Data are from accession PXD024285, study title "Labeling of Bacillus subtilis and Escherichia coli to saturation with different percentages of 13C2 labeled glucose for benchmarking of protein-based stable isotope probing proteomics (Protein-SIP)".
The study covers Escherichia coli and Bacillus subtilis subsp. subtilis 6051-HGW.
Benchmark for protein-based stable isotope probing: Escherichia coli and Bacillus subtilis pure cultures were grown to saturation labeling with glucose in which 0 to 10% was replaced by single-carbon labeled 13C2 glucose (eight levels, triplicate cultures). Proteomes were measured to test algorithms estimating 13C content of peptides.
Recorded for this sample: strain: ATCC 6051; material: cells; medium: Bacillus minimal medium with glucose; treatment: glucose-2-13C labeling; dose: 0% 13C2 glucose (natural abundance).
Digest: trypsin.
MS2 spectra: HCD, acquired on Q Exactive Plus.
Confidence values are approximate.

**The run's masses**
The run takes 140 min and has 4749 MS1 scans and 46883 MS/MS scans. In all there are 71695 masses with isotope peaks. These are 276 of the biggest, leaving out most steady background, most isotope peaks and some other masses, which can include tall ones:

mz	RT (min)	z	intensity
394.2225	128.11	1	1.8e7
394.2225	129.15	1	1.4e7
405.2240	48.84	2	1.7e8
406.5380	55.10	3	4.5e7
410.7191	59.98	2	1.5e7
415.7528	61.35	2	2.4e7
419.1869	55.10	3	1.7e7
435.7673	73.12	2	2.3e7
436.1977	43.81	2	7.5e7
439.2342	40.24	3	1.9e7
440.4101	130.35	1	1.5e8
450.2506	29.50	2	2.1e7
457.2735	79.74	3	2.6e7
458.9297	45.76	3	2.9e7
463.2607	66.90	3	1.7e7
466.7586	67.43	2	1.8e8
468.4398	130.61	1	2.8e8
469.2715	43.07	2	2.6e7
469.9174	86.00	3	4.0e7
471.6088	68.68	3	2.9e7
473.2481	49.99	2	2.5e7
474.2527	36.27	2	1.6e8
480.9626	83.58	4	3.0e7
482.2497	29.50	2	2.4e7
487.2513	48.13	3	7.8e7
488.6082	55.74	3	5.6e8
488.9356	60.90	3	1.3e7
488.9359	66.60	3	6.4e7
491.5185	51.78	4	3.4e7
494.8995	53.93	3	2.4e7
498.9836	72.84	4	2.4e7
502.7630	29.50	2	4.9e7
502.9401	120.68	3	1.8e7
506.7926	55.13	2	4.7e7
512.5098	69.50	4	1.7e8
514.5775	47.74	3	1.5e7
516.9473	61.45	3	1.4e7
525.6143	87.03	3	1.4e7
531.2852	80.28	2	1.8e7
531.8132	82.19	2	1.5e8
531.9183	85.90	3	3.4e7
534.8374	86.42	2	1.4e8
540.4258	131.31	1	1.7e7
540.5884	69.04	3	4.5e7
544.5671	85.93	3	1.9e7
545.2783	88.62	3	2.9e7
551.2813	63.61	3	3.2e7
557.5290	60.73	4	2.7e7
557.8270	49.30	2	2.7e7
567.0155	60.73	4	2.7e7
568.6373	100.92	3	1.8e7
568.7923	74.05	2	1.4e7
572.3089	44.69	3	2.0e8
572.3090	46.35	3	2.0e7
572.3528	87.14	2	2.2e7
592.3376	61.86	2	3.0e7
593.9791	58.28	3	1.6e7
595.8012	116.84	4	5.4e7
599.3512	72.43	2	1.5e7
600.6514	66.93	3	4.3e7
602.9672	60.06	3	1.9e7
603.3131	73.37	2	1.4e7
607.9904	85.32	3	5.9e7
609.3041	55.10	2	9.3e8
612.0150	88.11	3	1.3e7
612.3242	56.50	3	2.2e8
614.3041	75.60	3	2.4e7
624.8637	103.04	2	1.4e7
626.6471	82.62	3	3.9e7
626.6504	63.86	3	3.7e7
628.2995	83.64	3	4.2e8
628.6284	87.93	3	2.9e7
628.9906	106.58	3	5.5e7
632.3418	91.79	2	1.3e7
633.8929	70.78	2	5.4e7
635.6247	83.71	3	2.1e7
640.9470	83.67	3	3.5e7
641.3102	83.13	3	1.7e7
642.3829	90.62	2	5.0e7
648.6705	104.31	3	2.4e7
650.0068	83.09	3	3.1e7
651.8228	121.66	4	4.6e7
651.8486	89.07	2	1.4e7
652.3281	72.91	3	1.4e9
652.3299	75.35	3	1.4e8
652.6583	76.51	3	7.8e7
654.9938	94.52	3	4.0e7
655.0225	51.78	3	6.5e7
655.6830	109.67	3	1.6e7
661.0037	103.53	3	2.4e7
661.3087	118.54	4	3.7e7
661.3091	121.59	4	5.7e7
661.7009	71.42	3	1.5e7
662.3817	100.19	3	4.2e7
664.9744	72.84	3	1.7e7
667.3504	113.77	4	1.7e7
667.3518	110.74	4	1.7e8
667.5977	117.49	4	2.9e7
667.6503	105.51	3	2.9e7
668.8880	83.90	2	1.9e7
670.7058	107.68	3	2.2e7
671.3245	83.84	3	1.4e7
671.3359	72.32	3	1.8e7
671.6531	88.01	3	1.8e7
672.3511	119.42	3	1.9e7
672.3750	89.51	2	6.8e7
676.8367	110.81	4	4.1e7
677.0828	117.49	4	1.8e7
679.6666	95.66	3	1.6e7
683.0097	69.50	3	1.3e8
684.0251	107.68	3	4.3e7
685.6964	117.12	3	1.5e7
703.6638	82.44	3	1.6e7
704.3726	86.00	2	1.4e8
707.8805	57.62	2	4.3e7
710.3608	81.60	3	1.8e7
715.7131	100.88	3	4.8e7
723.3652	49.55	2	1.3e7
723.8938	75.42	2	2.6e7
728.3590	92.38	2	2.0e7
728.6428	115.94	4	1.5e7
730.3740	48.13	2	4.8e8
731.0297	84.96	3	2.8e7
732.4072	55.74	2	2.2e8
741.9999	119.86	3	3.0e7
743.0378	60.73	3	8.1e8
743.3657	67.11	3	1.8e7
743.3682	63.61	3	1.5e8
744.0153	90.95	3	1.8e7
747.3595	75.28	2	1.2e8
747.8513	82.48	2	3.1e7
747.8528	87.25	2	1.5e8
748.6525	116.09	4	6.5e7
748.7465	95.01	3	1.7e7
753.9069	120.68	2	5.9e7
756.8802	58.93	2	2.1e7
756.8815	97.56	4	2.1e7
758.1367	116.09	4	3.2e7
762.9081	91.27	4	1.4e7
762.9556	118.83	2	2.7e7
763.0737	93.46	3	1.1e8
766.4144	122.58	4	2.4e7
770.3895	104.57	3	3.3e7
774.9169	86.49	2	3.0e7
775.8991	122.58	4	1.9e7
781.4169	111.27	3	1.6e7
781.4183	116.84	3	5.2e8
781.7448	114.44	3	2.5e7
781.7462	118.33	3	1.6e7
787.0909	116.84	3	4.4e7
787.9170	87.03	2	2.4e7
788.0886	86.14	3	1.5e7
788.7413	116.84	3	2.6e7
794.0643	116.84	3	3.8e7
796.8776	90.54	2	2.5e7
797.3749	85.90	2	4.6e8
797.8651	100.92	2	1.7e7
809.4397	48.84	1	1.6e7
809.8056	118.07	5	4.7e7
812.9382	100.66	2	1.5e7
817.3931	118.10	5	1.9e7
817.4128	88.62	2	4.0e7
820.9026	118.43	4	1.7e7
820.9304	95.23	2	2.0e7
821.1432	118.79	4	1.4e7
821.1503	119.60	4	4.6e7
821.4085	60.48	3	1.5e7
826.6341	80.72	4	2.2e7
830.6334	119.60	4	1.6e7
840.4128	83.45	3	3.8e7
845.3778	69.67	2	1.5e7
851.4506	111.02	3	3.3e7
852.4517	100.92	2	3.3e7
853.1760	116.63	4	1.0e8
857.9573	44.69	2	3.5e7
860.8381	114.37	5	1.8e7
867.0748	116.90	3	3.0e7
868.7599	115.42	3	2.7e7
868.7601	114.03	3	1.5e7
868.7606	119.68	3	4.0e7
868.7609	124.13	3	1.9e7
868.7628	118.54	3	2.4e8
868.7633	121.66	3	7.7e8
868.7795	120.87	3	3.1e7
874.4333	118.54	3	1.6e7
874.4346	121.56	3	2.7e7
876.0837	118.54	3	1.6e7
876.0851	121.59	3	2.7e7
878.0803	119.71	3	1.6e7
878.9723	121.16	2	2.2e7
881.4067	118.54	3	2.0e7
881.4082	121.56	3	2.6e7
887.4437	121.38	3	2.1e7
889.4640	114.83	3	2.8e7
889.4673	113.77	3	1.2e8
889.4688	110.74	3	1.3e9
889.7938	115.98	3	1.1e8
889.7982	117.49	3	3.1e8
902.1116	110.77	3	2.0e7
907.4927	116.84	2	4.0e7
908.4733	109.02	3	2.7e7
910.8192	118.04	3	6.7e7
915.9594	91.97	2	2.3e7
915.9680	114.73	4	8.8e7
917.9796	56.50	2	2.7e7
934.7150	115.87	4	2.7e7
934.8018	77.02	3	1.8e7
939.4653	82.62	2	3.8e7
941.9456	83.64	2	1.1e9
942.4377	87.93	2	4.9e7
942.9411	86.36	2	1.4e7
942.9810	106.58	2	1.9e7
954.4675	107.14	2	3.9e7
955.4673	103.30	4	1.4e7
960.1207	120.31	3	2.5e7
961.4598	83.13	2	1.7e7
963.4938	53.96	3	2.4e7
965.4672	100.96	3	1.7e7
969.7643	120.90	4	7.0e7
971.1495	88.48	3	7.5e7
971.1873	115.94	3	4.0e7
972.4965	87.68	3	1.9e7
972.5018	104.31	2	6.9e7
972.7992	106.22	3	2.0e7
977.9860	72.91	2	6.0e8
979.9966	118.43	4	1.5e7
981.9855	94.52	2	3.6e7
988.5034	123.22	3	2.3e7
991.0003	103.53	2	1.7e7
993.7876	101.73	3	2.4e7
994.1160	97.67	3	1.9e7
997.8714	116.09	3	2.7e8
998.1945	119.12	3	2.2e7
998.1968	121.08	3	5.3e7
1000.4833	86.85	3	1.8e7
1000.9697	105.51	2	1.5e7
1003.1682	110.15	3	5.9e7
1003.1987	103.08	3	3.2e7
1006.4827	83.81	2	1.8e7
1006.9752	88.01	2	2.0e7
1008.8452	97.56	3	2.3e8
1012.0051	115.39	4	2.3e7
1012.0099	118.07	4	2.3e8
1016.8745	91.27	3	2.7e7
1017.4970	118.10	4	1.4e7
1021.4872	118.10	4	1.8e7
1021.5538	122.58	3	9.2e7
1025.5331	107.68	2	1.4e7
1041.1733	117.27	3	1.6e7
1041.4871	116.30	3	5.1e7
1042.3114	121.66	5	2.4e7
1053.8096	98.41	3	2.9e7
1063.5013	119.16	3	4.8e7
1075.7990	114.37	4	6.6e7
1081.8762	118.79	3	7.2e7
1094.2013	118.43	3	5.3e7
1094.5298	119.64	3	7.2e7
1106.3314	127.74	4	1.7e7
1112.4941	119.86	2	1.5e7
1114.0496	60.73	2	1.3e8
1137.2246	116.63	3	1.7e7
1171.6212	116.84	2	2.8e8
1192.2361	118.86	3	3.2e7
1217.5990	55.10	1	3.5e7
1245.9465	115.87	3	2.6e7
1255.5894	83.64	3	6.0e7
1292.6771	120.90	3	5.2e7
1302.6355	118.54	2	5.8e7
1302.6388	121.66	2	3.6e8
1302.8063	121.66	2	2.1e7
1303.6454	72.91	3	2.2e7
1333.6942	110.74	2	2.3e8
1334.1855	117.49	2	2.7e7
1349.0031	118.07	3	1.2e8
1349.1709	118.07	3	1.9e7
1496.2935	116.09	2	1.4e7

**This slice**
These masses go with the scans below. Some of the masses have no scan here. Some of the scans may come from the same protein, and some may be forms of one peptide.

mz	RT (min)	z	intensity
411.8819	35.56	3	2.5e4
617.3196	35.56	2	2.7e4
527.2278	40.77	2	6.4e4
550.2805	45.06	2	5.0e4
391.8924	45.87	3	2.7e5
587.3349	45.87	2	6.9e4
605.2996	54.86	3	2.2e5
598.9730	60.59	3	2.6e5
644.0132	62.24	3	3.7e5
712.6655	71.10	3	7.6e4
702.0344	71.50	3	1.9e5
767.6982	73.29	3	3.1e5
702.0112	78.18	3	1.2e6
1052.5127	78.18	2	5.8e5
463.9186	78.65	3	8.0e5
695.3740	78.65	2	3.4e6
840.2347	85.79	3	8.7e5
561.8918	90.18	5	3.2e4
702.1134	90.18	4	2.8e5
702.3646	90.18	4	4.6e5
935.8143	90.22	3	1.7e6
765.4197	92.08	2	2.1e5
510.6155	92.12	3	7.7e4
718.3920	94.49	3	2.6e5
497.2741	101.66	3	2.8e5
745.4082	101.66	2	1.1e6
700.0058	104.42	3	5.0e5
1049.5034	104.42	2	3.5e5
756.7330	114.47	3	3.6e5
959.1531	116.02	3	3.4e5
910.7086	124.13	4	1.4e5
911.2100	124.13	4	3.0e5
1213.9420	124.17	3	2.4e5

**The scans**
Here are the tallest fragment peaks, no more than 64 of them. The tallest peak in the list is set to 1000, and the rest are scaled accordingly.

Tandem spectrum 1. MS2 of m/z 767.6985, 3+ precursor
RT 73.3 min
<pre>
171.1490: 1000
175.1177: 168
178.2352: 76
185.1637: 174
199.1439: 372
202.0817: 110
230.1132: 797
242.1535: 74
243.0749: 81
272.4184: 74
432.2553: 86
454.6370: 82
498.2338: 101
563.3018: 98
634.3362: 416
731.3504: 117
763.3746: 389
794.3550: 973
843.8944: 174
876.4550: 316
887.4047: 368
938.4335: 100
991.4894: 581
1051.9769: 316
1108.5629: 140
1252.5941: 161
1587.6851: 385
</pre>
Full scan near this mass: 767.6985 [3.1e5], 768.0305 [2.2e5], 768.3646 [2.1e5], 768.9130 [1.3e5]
Leading candidate: VVSNQSVGYDNFDIEAMKER
Conf.: 99%
Fragment ions: y1+ (175.1177), y3+ (432.2553), y4+ (563.3018), y5+ (634.3362), y6+ (763.3746), y7+ (876.4550), y8+ (991.4894), y10+ (1252.5941), y13+ (1587.6851), y13++ (794.3550), y14++ (843.8944), y15++ (887.4047), y18++ (1051.9769), b2+ (199.1439), a2+ (171.1490), internal SN (202.0817)

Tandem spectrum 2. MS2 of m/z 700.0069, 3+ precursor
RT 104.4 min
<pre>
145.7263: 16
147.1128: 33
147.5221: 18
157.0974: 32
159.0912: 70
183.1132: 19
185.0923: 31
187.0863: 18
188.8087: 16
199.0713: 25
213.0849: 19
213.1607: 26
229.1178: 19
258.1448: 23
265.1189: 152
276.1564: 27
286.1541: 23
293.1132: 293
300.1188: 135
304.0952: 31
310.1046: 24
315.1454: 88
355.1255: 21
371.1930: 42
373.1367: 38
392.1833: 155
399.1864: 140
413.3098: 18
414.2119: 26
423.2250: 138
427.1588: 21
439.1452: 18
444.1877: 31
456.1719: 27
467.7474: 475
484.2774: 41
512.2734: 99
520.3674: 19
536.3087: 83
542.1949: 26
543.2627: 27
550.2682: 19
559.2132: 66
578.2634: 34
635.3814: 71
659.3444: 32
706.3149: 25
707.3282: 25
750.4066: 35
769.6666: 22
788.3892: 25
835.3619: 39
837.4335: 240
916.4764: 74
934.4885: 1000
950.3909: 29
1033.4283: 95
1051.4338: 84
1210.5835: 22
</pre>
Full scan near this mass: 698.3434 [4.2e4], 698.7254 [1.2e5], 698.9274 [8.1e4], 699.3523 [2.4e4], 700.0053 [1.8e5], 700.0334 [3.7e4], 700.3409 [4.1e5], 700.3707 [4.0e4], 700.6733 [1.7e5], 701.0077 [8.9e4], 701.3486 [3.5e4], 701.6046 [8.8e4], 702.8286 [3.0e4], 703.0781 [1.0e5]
Leading candidate: YEVWQEDTLPSDVLFEK
Conf.: 99%
Fragment ions: y1+ (147.1128), y2+ (276.1564), y3+ (423.2250), y4+ (536.3087), y5+ (635.3814), y6+ (750.4066), y7+ (837.4335), y8+ (934.4885), y8++ (467.7474), b2+ (293.1132), b3+ (392.1833), b4+ (578.2634), b5+ (706.3149), b6+ (835.3619), b7+ (950.3909), b8+ (1051.4338), y2-H2O+ (258.1448), y8-H2O+ (916.4764), b8-H2O+ (1033.4283), a2+ (265.1189), a4+ (550.2682), internal PS-CO (157.0974), internal PS (185.0923), internal VL (213.1607), internal EV (229.1178), internal VW (286.1541), internal PSD (300.1188), internal WQ (315.1454), internal QED-H2O (355.1255), internal QED (373.1367), internal PSDV (399.1864), internal VWQ (414.2119), internal WQE (444.1877), internal PSDVL (512.2734), internal WQED (559.2132), internal PSDVLF (659.3444), imm W (159.0912)

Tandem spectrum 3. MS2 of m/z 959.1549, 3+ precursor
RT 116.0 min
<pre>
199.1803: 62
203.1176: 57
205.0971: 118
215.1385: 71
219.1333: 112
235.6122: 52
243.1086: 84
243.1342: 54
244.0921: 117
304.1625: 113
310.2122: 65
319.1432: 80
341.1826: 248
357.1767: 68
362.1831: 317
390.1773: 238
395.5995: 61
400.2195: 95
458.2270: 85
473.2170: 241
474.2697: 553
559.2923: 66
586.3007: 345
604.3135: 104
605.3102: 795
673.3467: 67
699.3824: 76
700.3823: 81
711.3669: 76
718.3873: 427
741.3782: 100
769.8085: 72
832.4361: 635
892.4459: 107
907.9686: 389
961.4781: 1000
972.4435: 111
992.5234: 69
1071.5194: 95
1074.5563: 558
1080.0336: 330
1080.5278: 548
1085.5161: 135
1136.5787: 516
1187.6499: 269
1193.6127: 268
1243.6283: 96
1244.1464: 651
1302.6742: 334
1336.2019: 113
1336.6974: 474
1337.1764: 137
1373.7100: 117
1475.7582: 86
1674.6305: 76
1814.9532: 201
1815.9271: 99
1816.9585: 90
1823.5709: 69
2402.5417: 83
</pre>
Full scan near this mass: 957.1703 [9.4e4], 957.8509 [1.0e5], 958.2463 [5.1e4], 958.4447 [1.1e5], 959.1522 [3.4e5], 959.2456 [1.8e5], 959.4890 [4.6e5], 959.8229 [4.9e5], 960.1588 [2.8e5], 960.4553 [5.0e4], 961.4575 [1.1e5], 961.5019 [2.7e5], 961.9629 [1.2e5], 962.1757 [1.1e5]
Leading candidate: GFGGATLLSEQPDKTADLLENIMGLER
Conf.: 99%
Fragment ions: y2+ (304.1625), y4+ (474.2697), y5+ (605.3102), y6+ (718.3873), y7+ (832.4361), y8+ (961.4781), y9+ (1074.5563), y10+ (1187.6499), y11+ (1302.6742), y12+ (1373.7100), y16+ (1814.9532), y16++ (907.9686), y19++ (1080.0336), y20++ (1136.5787), y22++ (1243.6283), y25++ (1336.2019), b2+ (205.0971), b4+ (319.1432), b5+ (390.1773), b7+ (604.3135), y3-NH3+ (400.2195), y6-H2O+ (700.3823), y19-NH3++ (1071.5194), b6-H2O+ (473.2170), b7-H2O+ (586.3007), b8-H2O+ (699.3824), b18-H2O++ (892.4459), a5+ (362.1831), internal TL (215.1385), internal LE (243.1342), internal EN (244.0921), internal PDK (341.1826), internal LEN (357.1767), internal LSEQ (458.2270), y19++ 13C (1080.5278)

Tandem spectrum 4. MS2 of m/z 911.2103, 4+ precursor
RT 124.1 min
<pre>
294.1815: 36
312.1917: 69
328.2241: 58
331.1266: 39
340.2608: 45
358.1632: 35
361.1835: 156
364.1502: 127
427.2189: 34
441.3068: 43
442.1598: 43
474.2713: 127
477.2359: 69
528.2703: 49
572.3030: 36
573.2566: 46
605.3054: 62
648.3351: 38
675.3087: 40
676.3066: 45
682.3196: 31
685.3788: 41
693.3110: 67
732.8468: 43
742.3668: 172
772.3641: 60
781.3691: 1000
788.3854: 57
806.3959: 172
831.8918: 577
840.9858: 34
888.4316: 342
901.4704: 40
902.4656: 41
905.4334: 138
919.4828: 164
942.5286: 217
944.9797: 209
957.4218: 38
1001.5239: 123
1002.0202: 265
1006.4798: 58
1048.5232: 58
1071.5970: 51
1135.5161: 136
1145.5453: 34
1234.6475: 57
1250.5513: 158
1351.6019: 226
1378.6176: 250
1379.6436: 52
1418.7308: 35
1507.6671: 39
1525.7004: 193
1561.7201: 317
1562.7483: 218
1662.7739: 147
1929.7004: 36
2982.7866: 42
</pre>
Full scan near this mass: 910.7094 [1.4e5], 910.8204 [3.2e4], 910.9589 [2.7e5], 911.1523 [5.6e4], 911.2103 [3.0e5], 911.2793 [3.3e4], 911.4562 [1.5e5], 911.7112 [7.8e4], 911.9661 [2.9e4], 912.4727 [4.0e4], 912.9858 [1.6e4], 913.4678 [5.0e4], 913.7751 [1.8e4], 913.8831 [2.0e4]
Leading candidate: YAELDTLLEQSDFILLITPLTDETYHMIGER as its M+2 isotope
Conf.: 99%
Fragment ions: y3+ (361.1835), y4+ (474.2713), y5+ (605.3054), y6+ (742.3668), y7+ (905.4334), y8+ (1006.4798), y9+ (1135.5161), y10+ (1250.5513), y11+ (1351.6019), y11++ (676.3066), y12++ (732.8468), y13+ (1561.7201), y13++ (781.3691), y14+ (1662.7739), y14++ (831.8918), y15++ (888.4316), y16++ (944.9797), y17++ (1001.5239), b3+ (364.1502), b4+ (477.2359), b6+ (693.3110), b7+ (806.3959), b8+ (919.4828), b9+ (1048.5232), b12+ (1378.6176), b13+ (1525.7004), y13-H2O++ (772.3641), b6-H2O+ (675.3087), b7-H2O+ (788.3854), b8-H2O+ (901.4704), internal ITP-H2O (294.1815), internal ITP (312.1917), internal TLL (328.2241), internal QSD (331.1266), internal ILL (340.2608), internal ELD (358.1632), internal PLTD (427.2189), internal LLIT (441.3068), b8-H2O+ 13C (902.4656), y17++ 13C (1002.0202)

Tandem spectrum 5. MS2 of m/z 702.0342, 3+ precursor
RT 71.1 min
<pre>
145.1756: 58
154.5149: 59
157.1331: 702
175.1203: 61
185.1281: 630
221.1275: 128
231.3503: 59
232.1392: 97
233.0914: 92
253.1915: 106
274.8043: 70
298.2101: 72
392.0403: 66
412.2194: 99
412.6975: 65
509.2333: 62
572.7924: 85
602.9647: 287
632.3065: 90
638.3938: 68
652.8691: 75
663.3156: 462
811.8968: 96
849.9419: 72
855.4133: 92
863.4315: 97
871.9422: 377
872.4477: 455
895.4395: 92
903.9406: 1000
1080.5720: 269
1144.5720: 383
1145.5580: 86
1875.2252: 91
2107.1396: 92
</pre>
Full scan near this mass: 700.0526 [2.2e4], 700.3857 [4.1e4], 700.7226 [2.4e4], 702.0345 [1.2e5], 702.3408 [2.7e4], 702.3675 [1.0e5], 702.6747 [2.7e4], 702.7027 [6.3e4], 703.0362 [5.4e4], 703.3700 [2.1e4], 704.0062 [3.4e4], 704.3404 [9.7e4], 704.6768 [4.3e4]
Leading candidate: AIIPSNINHPESEPM(ox)IIGR
Conf.: 90%
Fragment ions: y1+ (175.1203), y2+ (232.1392), y10+ (1144.5720), y10++ (572.7924), y14++ (811.8968), y15++ (855.4133), y16++ (903.9406), y16+++ (602.9647), b2+ (185.1281), b3+ (298.2101), y6-CH4SO+ (638.3938), y10-CH4SO+ (1080.5720), y11-H2O++ (632.3065), y16-CH4SO++ (871.9422), y16-NH3++ (895.4395), a2+ (157.1331), internal IPSN (412.2194), internal PSNINH (663.3156), y16-CH4SO++ 13C (872.4477)

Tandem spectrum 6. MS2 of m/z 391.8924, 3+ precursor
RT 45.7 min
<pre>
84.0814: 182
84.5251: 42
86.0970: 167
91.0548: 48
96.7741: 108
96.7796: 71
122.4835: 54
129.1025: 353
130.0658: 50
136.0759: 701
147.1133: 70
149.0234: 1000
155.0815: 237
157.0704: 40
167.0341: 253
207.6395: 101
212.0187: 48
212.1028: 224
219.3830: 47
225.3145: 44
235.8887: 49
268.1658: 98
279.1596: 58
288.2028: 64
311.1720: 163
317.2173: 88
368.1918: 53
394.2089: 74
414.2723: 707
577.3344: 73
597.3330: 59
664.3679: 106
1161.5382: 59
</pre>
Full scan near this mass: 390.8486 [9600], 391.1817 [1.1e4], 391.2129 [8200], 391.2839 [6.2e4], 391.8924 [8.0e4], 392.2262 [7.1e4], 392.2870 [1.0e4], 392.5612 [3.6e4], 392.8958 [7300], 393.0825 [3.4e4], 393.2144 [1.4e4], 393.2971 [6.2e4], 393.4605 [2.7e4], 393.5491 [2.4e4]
Leading candidate: AKPNVSYPGLK
Conf.: 99%
Fragment ions: y1+ (147.1133), y3+ (317.2173), y4+ (414.2723), y4++ (207.6395), y5+ (577.3344), y6+ (664.3679), b6+ (597.3330), y1-H2O+ (129.1025), b4-NH3+ (394.2089), internal PGL (268.1658), internal PNV (311.1720), imm K-NH3 (84.0814), imm L/I (86.0970), imm Y (136.0759)

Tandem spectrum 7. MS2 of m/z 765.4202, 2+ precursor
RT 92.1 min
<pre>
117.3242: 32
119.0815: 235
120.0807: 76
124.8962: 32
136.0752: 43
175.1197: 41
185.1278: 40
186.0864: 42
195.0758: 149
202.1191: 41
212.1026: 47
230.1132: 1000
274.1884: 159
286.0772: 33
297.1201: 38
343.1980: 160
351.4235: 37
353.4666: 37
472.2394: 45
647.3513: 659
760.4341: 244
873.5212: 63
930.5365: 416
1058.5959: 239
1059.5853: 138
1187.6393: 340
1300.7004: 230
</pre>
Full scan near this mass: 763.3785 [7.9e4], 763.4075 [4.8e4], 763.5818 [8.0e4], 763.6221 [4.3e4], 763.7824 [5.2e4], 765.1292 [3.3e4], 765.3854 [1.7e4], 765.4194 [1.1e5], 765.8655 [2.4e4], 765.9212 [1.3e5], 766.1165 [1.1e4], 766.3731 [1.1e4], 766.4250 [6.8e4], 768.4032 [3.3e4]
Leading candidate: TQIEQGLLPFEVR
Conf.: 99%
Fragment ions: y1+ (175.1197), y2+ (274.1884), y5+ (647.3513), y6+ (760.4341), y7+ (873.5212), y8+ (930.5365), y9+ (1058.5959), y10+ (1187.6393), b2+ (230.1132), b3+ (343.1980), b4+ (472.2394), b2-H2O+ (212.1026), a2+ (202.1191), internal QG (186.0864), imm F (120.0807)

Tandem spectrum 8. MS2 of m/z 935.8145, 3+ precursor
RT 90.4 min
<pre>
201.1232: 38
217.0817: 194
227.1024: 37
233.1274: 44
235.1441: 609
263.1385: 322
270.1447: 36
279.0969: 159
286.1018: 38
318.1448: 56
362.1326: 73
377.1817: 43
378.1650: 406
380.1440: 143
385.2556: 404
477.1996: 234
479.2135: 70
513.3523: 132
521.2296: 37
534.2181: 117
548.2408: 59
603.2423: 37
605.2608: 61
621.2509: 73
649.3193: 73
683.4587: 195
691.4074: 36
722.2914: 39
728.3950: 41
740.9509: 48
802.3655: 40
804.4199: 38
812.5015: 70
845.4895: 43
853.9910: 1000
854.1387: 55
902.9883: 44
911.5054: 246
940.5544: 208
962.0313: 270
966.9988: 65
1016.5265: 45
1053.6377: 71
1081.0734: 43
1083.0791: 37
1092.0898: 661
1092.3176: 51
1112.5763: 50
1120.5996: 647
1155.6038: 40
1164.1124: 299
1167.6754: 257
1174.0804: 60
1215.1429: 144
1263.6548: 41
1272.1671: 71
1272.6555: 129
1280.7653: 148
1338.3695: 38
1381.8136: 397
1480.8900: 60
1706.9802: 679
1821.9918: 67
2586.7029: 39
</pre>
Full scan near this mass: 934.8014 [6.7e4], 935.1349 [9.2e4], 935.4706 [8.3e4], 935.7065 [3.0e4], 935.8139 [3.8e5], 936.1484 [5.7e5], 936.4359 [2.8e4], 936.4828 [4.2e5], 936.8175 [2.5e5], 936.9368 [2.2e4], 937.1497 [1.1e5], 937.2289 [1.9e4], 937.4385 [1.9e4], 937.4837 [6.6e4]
Leading candidate: VYDTSGPYTDPEVTINIQEGLKPLR
Conf.: 99%
Fragment ions: y3+ (385.2556), y4+ (513.3523), y6+ (683.4587), y7+ (812.5015), y8+ (940.5544), y9+ (1053.6377), y10+ (1167.6754), y11+ (1280.7653), y12+ (1381.8136), y12++ (691.4074), y13+ (1480.8900), y13++ (740.9509), y15+ (1706.9802), y15++ (853.9910), y16+ (1821.9918), y16++ (911.5054), y17++ (962.0313), y19++ (1092.0898), y20++ (1120.5996), y21++ (1164.1124), y23++ (1272.1671), b2+ (263.1385), b3+ (378.1650), b4+ (479.2135), y15-NH3++ (845.4895), y16-NH3++ (902.9883), y19-H2O++ (1083.0791), y21-NH3++ (1155.6038), b5-H2O+ (548.2408), b6-H2O+ (605.2608), a2+ (235.1441), internal VT (201.1232), internal DT (217.0817), internal PE (227.1024), internal YD (279.0969), internal GPY (318.1448), internal YDT-H2O (362.1326), internal YDT (380.1440), internal PYTD (477.1996)

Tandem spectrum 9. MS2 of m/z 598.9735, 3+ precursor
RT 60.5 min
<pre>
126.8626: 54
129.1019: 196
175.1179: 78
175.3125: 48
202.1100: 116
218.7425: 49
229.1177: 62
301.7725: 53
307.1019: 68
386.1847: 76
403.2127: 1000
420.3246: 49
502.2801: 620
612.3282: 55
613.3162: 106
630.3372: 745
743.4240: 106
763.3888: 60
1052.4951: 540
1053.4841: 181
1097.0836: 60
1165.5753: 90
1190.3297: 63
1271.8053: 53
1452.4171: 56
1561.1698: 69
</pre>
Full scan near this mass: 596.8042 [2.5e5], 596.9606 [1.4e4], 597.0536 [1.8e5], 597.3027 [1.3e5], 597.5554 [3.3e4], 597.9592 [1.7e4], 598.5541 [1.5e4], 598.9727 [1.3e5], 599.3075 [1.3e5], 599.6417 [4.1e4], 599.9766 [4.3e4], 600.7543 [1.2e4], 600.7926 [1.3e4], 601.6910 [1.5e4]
Leading candidate: KVYVEGSSSDIQVPMR
Conf.: 90%
Fragment ions: y1+ (175.1179), y3+ (403.2127), y3++ (202.1100), y4+ (502.2801), y5+ (630.3372), y6+ (743.4240), b7+ (763.3888), b10+ (1052.4951), b11+ (1165.5753), y3-NH3+ (386.1847), y5-NH3+ (613.3162), internal VE (229.1177)

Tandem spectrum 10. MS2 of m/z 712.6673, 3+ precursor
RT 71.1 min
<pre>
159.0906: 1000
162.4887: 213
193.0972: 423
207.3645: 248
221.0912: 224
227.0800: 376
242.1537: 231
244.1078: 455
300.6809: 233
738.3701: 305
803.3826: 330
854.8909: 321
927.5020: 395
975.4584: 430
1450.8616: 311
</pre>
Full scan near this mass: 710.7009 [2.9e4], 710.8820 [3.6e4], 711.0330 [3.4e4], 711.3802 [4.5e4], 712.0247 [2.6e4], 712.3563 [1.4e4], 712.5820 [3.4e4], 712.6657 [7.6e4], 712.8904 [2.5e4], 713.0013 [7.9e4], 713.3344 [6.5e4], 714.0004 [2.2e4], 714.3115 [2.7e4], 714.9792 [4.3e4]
Leading candidate: WGADTMMDLSTGKDIHTTR
Conf.: 60%
Runners-up: anything else (40%)
Fragment ions: y8+ (927.5020), y14++ (803.3826), y18++ (975.4584), b2+ (244.1078), imm W (159.0906)

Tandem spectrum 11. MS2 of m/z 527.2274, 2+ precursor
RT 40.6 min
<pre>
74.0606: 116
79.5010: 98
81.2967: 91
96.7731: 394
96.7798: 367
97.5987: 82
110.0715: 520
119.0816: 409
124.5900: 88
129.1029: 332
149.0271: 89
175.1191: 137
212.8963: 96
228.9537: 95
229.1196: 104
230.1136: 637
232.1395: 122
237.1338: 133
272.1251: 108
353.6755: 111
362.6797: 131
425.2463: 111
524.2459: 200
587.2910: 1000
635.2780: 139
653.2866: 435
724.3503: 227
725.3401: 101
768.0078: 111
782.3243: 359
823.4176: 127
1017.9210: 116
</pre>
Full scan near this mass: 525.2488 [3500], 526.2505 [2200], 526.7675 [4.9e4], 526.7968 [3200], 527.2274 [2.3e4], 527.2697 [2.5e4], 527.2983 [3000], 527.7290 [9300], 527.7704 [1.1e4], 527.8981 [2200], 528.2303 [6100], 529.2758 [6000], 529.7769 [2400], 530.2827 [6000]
Leading candidate: GDVEEYEGR
Conf.: 99%
Fragment ions: y1+ (175.1191), y2+ (232.1395), y4+ (524.2459), y5+ (653.2866), y6+ (782.3243), b3+ (272.1251), y5-H2O+ (635.2780)

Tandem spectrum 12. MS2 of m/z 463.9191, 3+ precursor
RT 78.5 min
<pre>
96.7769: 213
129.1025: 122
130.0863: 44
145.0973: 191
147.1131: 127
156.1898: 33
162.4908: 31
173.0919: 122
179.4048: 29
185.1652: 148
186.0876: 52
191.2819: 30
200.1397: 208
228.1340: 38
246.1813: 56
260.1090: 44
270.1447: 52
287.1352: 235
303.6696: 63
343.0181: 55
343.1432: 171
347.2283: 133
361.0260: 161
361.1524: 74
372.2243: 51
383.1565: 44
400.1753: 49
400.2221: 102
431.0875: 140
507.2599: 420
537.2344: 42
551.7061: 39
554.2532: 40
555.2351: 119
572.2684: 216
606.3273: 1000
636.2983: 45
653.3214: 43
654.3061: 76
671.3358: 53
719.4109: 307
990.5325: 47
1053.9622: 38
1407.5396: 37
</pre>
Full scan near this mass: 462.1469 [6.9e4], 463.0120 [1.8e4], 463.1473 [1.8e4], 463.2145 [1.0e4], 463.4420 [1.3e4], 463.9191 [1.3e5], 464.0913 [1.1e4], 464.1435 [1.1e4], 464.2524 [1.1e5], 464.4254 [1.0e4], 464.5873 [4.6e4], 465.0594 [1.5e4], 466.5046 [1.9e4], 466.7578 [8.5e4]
Leading candidate: TANIGDVIVC(cam)TVK
Conf.: 99%
Fragment ions: y1+ (147.1131), y2+ (246.1813), y3+ (347.2283), y4+ (507.2599), y5+ (606.3273), y5++ (303.6696), y6+ (719.4109), y9+ (990.5325), b2+ (173.0919), b3+ (287.1352), b4+ (400.2221), b6+ (572.2684), b7+ (671.3358), y1-H2O+ (129.1025), y1-NH3+ (130.0863), b6-H2O+ (554.2532), b6-NH3+ (555.2351), b7-H2O+ (653.3214), b7-NH3+ (654.3061), a2+ (145.0973), a4+ (372.2243), internal AN (186.0876), internal NI-CO (200.1397), internal NI (228.1340), internal VC(cam) (260.1090), internal VC(cam)T-H2O (343.1432), internal VC(cam)T (361.1524)

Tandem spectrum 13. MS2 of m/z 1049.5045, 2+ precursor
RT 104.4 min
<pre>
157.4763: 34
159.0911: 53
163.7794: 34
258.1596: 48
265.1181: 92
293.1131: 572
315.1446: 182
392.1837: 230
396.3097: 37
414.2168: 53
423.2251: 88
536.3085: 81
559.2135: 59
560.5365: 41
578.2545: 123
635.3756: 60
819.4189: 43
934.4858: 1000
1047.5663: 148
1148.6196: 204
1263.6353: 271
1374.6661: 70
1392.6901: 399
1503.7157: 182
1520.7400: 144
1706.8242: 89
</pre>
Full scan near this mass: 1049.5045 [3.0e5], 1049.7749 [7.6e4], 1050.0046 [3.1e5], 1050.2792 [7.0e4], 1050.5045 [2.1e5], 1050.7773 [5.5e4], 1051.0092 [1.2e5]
Same neutral mass as scan 2, in a different charge state and at about the same time. The peaks in common include scan 2's b2+, b3+, b4+, y3+, y4+, y5+ and y8+.
Leading candidate: YEVWQEDTLPSDVLFEK
Conf.: 99%
Fragment ions: y3+ (423.2251), y4+ (536.3085), y5+ (635.3756), y8+ (934.4858), y9+ (1047.5663), y10+ (1148.6196), y11+ (1263.6353), y12+ (1392.6901), y13+ (1520.7400), y14+ (1706.8242), b2+ (293.1131), b3+ (392.1837), b4+ (578.2545), y7-H2O+ (819.4189), y12-H2O+ (1374.6661), y13-NH3+ (1503.7157), a2+ (265.1181), internal WQ (315.1446), internal WQED (559.2135), imm W (159.0911)

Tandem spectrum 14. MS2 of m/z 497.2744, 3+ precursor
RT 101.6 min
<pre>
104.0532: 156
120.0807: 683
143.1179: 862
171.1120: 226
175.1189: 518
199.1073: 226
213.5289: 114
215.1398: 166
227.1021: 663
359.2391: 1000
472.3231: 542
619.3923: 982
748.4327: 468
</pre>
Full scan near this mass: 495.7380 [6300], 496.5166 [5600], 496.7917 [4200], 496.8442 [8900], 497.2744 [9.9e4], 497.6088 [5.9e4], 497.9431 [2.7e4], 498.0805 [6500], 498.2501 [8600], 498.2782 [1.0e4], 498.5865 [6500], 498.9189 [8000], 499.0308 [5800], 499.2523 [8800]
Leading candidate: GIITPEMEFIAIR
Conf.: 99%
Fragment ions: y1+ (175.1189), y3+ (359.2391), y4+ (472.3231), y5+ (619.3923), y6+ (748.4327), b2+ (171.1120), a2+ (143.1179), internal TP (199.1073), internal IT (215.1398), internal PE (227.1021), imm M (104.0532), imm F (120.0807)

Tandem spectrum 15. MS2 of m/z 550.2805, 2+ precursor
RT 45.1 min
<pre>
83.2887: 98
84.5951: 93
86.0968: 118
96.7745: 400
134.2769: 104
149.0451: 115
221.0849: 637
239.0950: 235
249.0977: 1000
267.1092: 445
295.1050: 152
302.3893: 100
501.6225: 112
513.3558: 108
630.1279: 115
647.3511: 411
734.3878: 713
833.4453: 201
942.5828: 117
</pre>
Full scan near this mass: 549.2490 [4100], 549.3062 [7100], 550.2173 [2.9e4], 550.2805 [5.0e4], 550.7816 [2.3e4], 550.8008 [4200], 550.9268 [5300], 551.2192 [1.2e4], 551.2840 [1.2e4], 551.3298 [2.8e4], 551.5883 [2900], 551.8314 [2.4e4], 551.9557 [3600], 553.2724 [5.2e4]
Leading candidate: EHVSPEFVR
Conf.: 90%
Fragment ions: y5+ (647.3511), y6+ (734.3878), y7+ (833.4453), b2+ (267.1092), b2-H2O+ (249.0977)

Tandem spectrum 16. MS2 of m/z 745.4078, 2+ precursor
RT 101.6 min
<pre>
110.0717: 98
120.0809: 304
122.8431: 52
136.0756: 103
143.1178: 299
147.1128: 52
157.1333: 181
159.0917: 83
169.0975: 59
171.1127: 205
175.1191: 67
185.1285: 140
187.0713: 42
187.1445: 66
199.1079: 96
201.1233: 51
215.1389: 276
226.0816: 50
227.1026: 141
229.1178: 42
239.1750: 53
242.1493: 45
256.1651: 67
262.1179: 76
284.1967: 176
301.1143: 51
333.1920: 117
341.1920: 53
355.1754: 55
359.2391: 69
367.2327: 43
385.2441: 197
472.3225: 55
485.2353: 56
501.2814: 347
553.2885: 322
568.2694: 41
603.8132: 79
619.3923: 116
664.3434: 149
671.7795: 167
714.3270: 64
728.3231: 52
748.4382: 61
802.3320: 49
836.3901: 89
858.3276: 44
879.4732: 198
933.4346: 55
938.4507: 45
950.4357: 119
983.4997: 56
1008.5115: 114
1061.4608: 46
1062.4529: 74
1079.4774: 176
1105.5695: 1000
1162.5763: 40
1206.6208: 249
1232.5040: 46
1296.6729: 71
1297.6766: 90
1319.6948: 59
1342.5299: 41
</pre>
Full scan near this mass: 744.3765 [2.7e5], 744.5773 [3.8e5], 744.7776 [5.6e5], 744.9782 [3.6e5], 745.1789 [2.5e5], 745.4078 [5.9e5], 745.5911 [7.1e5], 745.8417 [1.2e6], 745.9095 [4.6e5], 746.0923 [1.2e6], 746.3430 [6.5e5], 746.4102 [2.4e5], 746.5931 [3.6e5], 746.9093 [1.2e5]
Same neutral mass as scan 14, in a different charge state and at about the same time. Recurring here: that scan's b2+, y1+, y3+, y4+, y5+ and y6+.
Leading candidate: GIITPEMEFIAIR
Conf.: 99%
Fragment ions: y1+ (175.1191), y3+ (359.2391), y4+ (472.3225), y5+ (619.3923), y6+ (748.4382), y7+ (879.4732), y8+ (1008.5115), y9+ (1105.5695), y9++ (553.2885), y10+ (1206.6208), y10++ (603.8132), y11+ (1319.6948), b2+ (171.1127), b3+ (284.1967), b4+ (385.2441), b4-H2O+ (367.2327), b12-H2O+ (1297.6766), a2+ (143.1178), internal IT-CO (187.1445), internal TP (199.1079), internal IT (215.1389), internal PE (227.1026), imm F (120.0809)
Apparently also in the isolation window: IAGENPDYHTEDLFNAIENGDYPAWK, charge 4, m/z 745.59; its peaks: y1+ (147.1128), b2+ (185.1285), b3+ (242.1493), y2+ (333.1920), b5+ (485.2353), y4+ (501.2814), y5+ (664.3434), y7+ (836.3901), y8+ (950.4357), y9+ (1079.4774)

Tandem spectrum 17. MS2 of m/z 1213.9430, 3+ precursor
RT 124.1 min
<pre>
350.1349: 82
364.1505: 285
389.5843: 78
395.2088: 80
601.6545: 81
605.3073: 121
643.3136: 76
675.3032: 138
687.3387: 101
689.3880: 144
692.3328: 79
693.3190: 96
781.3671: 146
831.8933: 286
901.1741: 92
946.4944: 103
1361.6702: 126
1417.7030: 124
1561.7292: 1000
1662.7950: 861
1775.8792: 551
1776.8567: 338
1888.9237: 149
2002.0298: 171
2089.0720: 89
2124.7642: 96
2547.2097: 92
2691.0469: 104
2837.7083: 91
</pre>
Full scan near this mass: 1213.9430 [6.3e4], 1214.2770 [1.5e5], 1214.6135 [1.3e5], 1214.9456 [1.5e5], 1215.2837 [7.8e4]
Leading candidate: YAELDTLLEQSDFILLITPLTDETYHMIGER
Conf.: 90%
Fragment ions: y5+ (605.3073), y13+ (1561.7292), y13++ (781.3671), y14+ (1662.7950), y14++ (831.8933), y15+ (1775.8792), y16+ (1888.9237), y17+ (2002.0298), y24++ (1417.7030), b3+ (364.1505), b6+ (693.3190), b6-H2O+ (675.3032), internal SDF (350.1349)

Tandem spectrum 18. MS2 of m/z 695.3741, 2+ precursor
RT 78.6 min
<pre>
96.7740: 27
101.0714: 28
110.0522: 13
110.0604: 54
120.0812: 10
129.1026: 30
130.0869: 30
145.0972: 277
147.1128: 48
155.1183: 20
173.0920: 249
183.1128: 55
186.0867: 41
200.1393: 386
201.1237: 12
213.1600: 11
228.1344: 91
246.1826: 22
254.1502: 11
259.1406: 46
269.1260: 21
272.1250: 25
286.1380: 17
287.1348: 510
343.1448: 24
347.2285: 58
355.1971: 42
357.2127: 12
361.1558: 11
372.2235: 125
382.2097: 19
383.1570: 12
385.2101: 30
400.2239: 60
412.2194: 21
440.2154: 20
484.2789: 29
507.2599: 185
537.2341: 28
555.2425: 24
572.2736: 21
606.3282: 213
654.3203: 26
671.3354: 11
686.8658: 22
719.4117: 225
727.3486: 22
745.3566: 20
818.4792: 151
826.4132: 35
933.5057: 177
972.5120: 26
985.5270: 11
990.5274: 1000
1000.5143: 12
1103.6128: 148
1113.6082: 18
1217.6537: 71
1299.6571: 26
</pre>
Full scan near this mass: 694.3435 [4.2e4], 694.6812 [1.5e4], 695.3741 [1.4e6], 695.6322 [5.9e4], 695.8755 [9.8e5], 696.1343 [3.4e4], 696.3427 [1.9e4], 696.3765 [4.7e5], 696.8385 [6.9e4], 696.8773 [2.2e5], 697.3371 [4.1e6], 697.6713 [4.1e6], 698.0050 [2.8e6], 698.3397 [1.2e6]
The same neutral mass as scan 12, in a different charge state and at about the same time. Shared peaks include that scan's b7+, y1+, y2+, y3+, y4+, y5+, y6+ and y9+.
Leading candidate: TANIGDVIVC(cam)TVK
Conf.: 99%
Fragment ions: y1+ (147.1128), y2+ (246.1826), y3+ (347.2285), y4+ (507.2599), y5+ (606.3282), y6+ (719.4117), y7+ (818.4792), y8+ (933.5057), y9+ (990.5274), y10+ (1103.6128), y11+ (1217.6537), b2+ (173.0920), b3+ (287.1348), b7+ (671.3354), y1-H2O+ (129.1026), y1-NH3+ (130.0869), y9-H2O+ (972.5120), b3-H2O+ (269.1260), b4-H2O+ (382.2097), b5-NH3+ (440.2154), b6-NH3+ (555.2425), a2+ (145.0972), a3+ (259.1406), parent-NH3++ (686.8658), internal TV-H2O (183.1128), internal AN (186.0867), internal NI-CO (200.1393), internal TV (201.1237), internal VI (213.1600), internal NI (228.1344), internal GDV (272.1250), internal IGD (286.1380), internal VC(cam)T-H2O (343.1448), internal VC(cam)T (361.1558), internal IGDV (385.2101)

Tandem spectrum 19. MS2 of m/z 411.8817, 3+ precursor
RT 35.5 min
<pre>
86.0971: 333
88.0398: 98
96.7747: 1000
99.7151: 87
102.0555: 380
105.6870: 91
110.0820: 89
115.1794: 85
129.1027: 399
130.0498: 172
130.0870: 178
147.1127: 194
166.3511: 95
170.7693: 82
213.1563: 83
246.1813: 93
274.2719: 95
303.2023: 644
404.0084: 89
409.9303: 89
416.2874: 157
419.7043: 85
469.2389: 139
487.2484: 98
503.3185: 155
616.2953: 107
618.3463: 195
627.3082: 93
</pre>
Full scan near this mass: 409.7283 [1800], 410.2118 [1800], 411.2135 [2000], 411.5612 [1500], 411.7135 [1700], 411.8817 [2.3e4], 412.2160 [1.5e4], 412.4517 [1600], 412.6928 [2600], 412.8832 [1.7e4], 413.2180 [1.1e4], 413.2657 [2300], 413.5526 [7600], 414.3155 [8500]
Leading candidate: KQETEDSIGVK
Conf.: 99%
Fragment ions: y1+ (147.1127), y2+ (246.1813), y3+ (303.2023), y4+ (416.2874), y5+ (503.3185), y6+ (618.3463), b4+ (487.2484), b5+ (616.2953), y1-H2O+ (129.1027), y1-NH3+ (130.0870), b4-H2O+ (469.2389), imm L/I (86.0971), imm D (88.0398), imm E (102.0555)

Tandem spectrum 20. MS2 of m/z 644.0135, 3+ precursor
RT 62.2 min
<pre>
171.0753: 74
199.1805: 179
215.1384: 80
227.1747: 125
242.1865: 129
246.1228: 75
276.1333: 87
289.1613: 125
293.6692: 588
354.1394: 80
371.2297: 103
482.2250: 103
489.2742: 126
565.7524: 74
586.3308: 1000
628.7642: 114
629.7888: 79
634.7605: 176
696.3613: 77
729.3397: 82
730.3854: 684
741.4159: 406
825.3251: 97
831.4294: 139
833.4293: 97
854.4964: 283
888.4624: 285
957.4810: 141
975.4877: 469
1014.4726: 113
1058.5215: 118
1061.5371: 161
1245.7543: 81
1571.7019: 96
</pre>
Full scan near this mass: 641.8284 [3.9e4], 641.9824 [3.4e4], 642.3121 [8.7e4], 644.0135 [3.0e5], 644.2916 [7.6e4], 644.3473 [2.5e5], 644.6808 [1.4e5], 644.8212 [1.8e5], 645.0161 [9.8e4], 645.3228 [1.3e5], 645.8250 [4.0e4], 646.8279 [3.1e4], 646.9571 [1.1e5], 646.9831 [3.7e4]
Leading candidate: LKEAEGLLTSGTSGPSINR
Conf.: 99%
Fragment ions: y2+ (289.1613), y4+ (489.2742), y5+ (586.3308), y5++ (293.6692), y7+ (730.3854), y8+ (831.4294), y9+ (888.4624), y10+ (975.4877), b2+ (242.1865), b3+ (371.2297), b7+ (741.4159), b8+ (854.4964), y10-H2O+ (957.4810), y11-H2O+ (1058.5215), internal LL-CO (199.1805), internal LT (215.1384), internal LL (227.1747)

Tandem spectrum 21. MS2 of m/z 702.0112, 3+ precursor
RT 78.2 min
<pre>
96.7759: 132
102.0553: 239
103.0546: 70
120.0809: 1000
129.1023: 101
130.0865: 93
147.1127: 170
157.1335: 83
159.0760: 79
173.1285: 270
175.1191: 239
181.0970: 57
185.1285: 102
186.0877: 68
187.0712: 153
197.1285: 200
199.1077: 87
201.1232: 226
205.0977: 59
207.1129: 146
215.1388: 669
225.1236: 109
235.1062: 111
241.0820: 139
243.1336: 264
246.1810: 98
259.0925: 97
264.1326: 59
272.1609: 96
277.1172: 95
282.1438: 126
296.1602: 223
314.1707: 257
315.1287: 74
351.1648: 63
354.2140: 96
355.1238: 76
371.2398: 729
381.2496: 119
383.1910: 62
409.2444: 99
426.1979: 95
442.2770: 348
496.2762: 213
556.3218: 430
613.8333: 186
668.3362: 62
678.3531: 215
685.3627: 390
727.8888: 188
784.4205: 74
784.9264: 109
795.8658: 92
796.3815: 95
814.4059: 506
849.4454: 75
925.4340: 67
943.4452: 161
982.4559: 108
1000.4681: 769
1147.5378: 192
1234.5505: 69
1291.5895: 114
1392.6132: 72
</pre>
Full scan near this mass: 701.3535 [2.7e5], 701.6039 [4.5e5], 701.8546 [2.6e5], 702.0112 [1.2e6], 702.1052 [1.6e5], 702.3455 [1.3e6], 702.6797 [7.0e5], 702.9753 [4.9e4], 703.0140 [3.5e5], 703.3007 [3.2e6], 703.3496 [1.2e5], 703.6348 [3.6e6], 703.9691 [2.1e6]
Leading candidate: EIALSPTTGSFGEEENAPVR
Conf.: 99%
Fragment ions: y1+ (175.1191), y3+ (371.2398), y4+ (442.2770), y5+ (556.3218), y6+ (685.3627), y7+ (814.4059), y8+ (943.4452), y9+ (1000.4681), y10+ (1147.5378), y12+ (1291.5895), y15++ (795.8658), b2+ (243.1336), b3+ (314.1707), y3-NH3+ (354.2140), y6-NH3+ (668.3362), y8-H2O+ (925.4340), y9-H2O+ (982.4559), b2-H2O+ (225.1236), b3-H2O+ (296.1602), b4-H2O+ (409.2444), b5-H2O+ (496.2762), a1+ (102.0553), a2+ (215.1388), internal IA-CO (157.1335), internal TG (159.0760), internal LS-CO (173.1285), internal PT-H2O (181.0970), internal IA (185.1285), internal NA (186.0877), internal GE (187.0712), internal PV (197.1285), internal PT (199.1077), internal LS (201.1232), internal FG (205.0977), internal SF-CO (207.1129), internal SF (235.1062), internal EE-H2O (241.0820), internal EE (259.0925), internal ALS (272.1609), internal ENA (315.1287), imm F (120.0809)

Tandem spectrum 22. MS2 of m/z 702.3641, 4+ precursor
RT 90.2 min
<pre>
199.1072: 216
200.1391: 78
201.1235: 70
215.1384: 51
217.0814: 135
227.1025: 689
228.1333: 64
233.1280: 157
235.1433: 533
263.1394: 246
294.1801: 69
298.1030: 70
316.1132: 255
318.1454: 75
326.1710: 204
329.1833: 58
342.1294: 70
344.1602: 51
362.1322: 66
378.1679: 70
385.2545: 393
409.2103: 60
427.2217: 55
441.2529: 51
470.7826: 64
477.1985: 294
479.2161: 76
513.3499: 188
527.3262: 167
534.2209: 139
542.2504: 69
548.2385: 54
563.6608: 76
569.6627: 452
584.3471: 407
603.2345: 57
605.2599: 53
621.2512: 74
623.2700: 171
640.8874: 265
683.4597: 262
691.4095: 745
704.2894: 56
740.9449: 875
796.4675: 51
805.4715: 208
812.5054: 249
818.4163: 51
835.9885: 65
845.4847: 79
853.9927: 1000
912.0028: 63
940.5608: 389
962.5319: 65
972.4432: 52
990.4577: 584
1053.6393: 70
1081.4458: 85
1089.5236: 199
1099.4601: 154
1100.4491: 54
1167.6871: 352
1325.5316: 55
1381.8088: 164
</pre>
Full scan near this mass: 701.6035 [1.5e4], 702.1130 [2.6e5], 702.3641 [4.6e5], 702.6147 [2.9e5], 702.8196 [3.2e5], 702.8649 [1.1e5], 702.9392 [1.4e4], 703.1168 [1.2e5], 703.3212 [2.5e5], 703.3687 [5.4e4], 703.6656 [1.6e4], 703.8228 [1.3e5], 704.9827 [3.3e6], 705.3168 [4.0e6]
Leading candidate: VYDTSGPYTDPEVTINIQEGLKPLR as its M+1 isotope
Conf.: 99%
Fragment ions: y3+ (385.2545), y4+ (513.3499), y6+ (683.4597), y7+ (812.5054), y8+ (940.5608), y8++ (470.7826), y9+ (1053.6393), y9++ (527.3262), y10+ (1167.6871), y10++ (584.3471), y11++ (640.8874), y12+ (1381.8088), y12++ (691.4095), y13++ (740.9449), y14++ (805.4715), y15++ (853.9927), y15+++ (569.6627), b2+ (263.1394), b3+ (378.1679), b4+ (479.2161), b6+ (623.2700), b10+ (1099.4601), b12+ (1325.5316), y14-H2O++ (796.4675), y15-NH3++ (845.4847), b5-H2O+ (548.2385), b6-H2O+ (605.2599), b10-H2O+ (1081.4458), a2+ (235.1433), internal PE-CO (199.1072), internal IN-CO (200.1391), internal VT (201.1235), internal TI (215.1384), internal DT (217.0814), internal PE (227.1025), internal IN (228.1333), internal GPY (318.1454), internal PEV (326.1710), internal TIN (329.1833), internal DPE (342.1294), internal PEVT (427.2217), internal PYTD (477.1985)

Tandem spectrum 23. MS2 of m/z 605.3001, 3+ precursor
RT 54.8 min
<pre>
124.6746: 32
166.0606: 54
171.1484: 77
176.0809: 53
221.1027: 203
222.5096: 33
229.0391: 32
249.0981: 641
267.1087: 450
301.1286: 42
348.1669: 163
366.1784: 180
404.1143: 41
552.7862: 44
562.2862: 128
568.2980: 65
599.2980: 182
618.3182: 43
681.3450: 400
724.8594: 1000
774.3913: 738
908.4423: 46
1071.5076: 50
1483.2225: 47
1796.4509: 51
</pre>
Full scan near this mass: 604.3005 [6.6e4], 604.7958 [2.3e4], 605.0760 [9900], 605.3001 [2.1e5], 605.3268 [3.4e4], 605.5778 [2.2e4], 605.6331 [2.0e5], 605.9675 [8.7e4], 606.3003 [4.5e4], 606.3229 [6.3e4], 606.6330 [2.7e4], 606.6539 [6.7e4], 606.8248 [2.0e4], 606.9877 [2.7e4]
Leading candidate: EHVSPEFVRDEVASGR
Conf.: 90%
Fragment ions: y6+ (618.3182), y10++ (568.2980), y12++ (681.3450), y13++ (724.8594), y14++ (774.3913), y15+++ (562.2862), b2+ (267.1087), b3+ (366.1784), b2-H2O+ (249.0981), b3-H2O+ (348.1669), parent-H2O+++ (599.2980)

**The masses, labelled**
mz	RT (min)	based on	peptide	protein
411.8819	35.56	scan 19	KQETEDSIGVK	yvcT
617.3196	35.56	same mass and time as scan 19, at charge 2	KQETEDSIGVK	yvcT
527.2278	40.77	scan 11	GDVEEYEGR	thiC
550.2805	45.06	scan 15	EHVSPEFVR	thiC
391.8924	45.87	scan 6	AKPNVSYPGLK	thiC
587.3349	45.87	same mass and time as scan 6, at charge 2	AKPNVSYPGLK	thiC
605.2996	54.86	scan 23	EHVSPEFVRDEVASGR	thiC
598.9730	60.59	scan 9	KVYVEGSSSDIQVPMR	thiC
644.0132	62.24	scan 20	LKEAEGLLTSGTSGPSINR	yvcT
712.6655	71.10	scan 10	WGADTMMDLSTGKDIHTTR (uncertain)	thiC, if the peptide is right
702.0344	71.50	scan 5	AIIPSNINHPESEPM(ox)IIGR	thiC
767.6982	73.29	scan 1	VVSNQSVGYDNFDIEAMKER	yvcT
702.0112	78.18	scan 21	EIALSPTTGSFGEEENAPVR	thiC
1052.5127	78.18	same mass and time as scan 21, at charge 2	EIALSPTTGSFGEEENAPVR	thiC
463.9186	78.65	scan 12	TANIGDVIVC(cam)TVK	rplN
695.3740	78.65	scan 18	TANIGDVIVC(cam)TVK	rplN
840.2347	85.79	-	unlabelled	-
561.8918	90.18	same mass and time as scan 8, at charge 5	VYDTSGPYTDPEVTINIQEGLKPLR	thiC
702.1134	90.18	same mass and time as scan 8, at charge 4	VYDTSGPYTDPEVTINIQEGLKPLR	thiC
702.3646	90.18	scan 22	VYDTSGPYTDPEVTINIQEGLKPLR as its M+1 isotope	thiC
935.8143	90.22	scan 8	VYDTSGPYTDPEVTINIQEGLKPLR	thiC
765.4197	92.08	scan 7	TQIEQGLLPFEVR	mhqO
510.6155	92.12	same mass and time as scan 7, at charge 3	TQIEQGLLPFEVR	mhqO
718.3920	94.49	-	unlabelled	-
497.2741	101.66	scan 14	GIITPEMEFIAIR	thiC
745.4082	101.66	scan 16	GIITPEMEFIAIR	thiC
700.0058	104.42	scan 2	YEVWQEDTLPSDVLFEK	yvcT
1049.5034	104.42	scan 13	YEVWQEDTLPSDVLFEK	yvcT
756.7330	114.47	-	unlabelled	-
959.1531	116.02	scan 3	GFGGATLLSEQPDKTADLLENIMGLER	mhqO
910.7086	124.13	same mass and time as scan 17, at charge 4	YAELDTLLEQSDFILLITPLTDETYHMIGER	yvcT
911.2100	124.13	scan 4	YAELDTLLEQSDFILLITPLTDETYHMIGER as its M+2 isotope	yvcT
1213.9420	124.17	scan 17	YAELDTLLEQSDFILLITPLTDETYHMIGER	yvcT

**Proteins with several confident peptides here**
- Scans 1, 2, 4, 13, 17, 19 and 20: 5 peptides of Probable 2-ketogluconate reductase (yvcT, O32264). These scans cover residues 26-61, 72-91 and 183-224 of its 325 residues.
- Scans 3 and 7: 2 peptides of Putative ring-cleaving dioxygenase MhqO (mhqO, P96693). These scans cover residues 152-178 and 297-309 of its 312 residues.
- Scans 5, 6, 8, 9, 11, 14, 15, 16, 21, 22 and 23: 9 peptides of Phosphomethylpyrimidine synthase (thiC, P45740). These scans cover residues 22-82, 90-98, 110-120 and 141-188 of its 590 residues. Scan 10 may belong here too.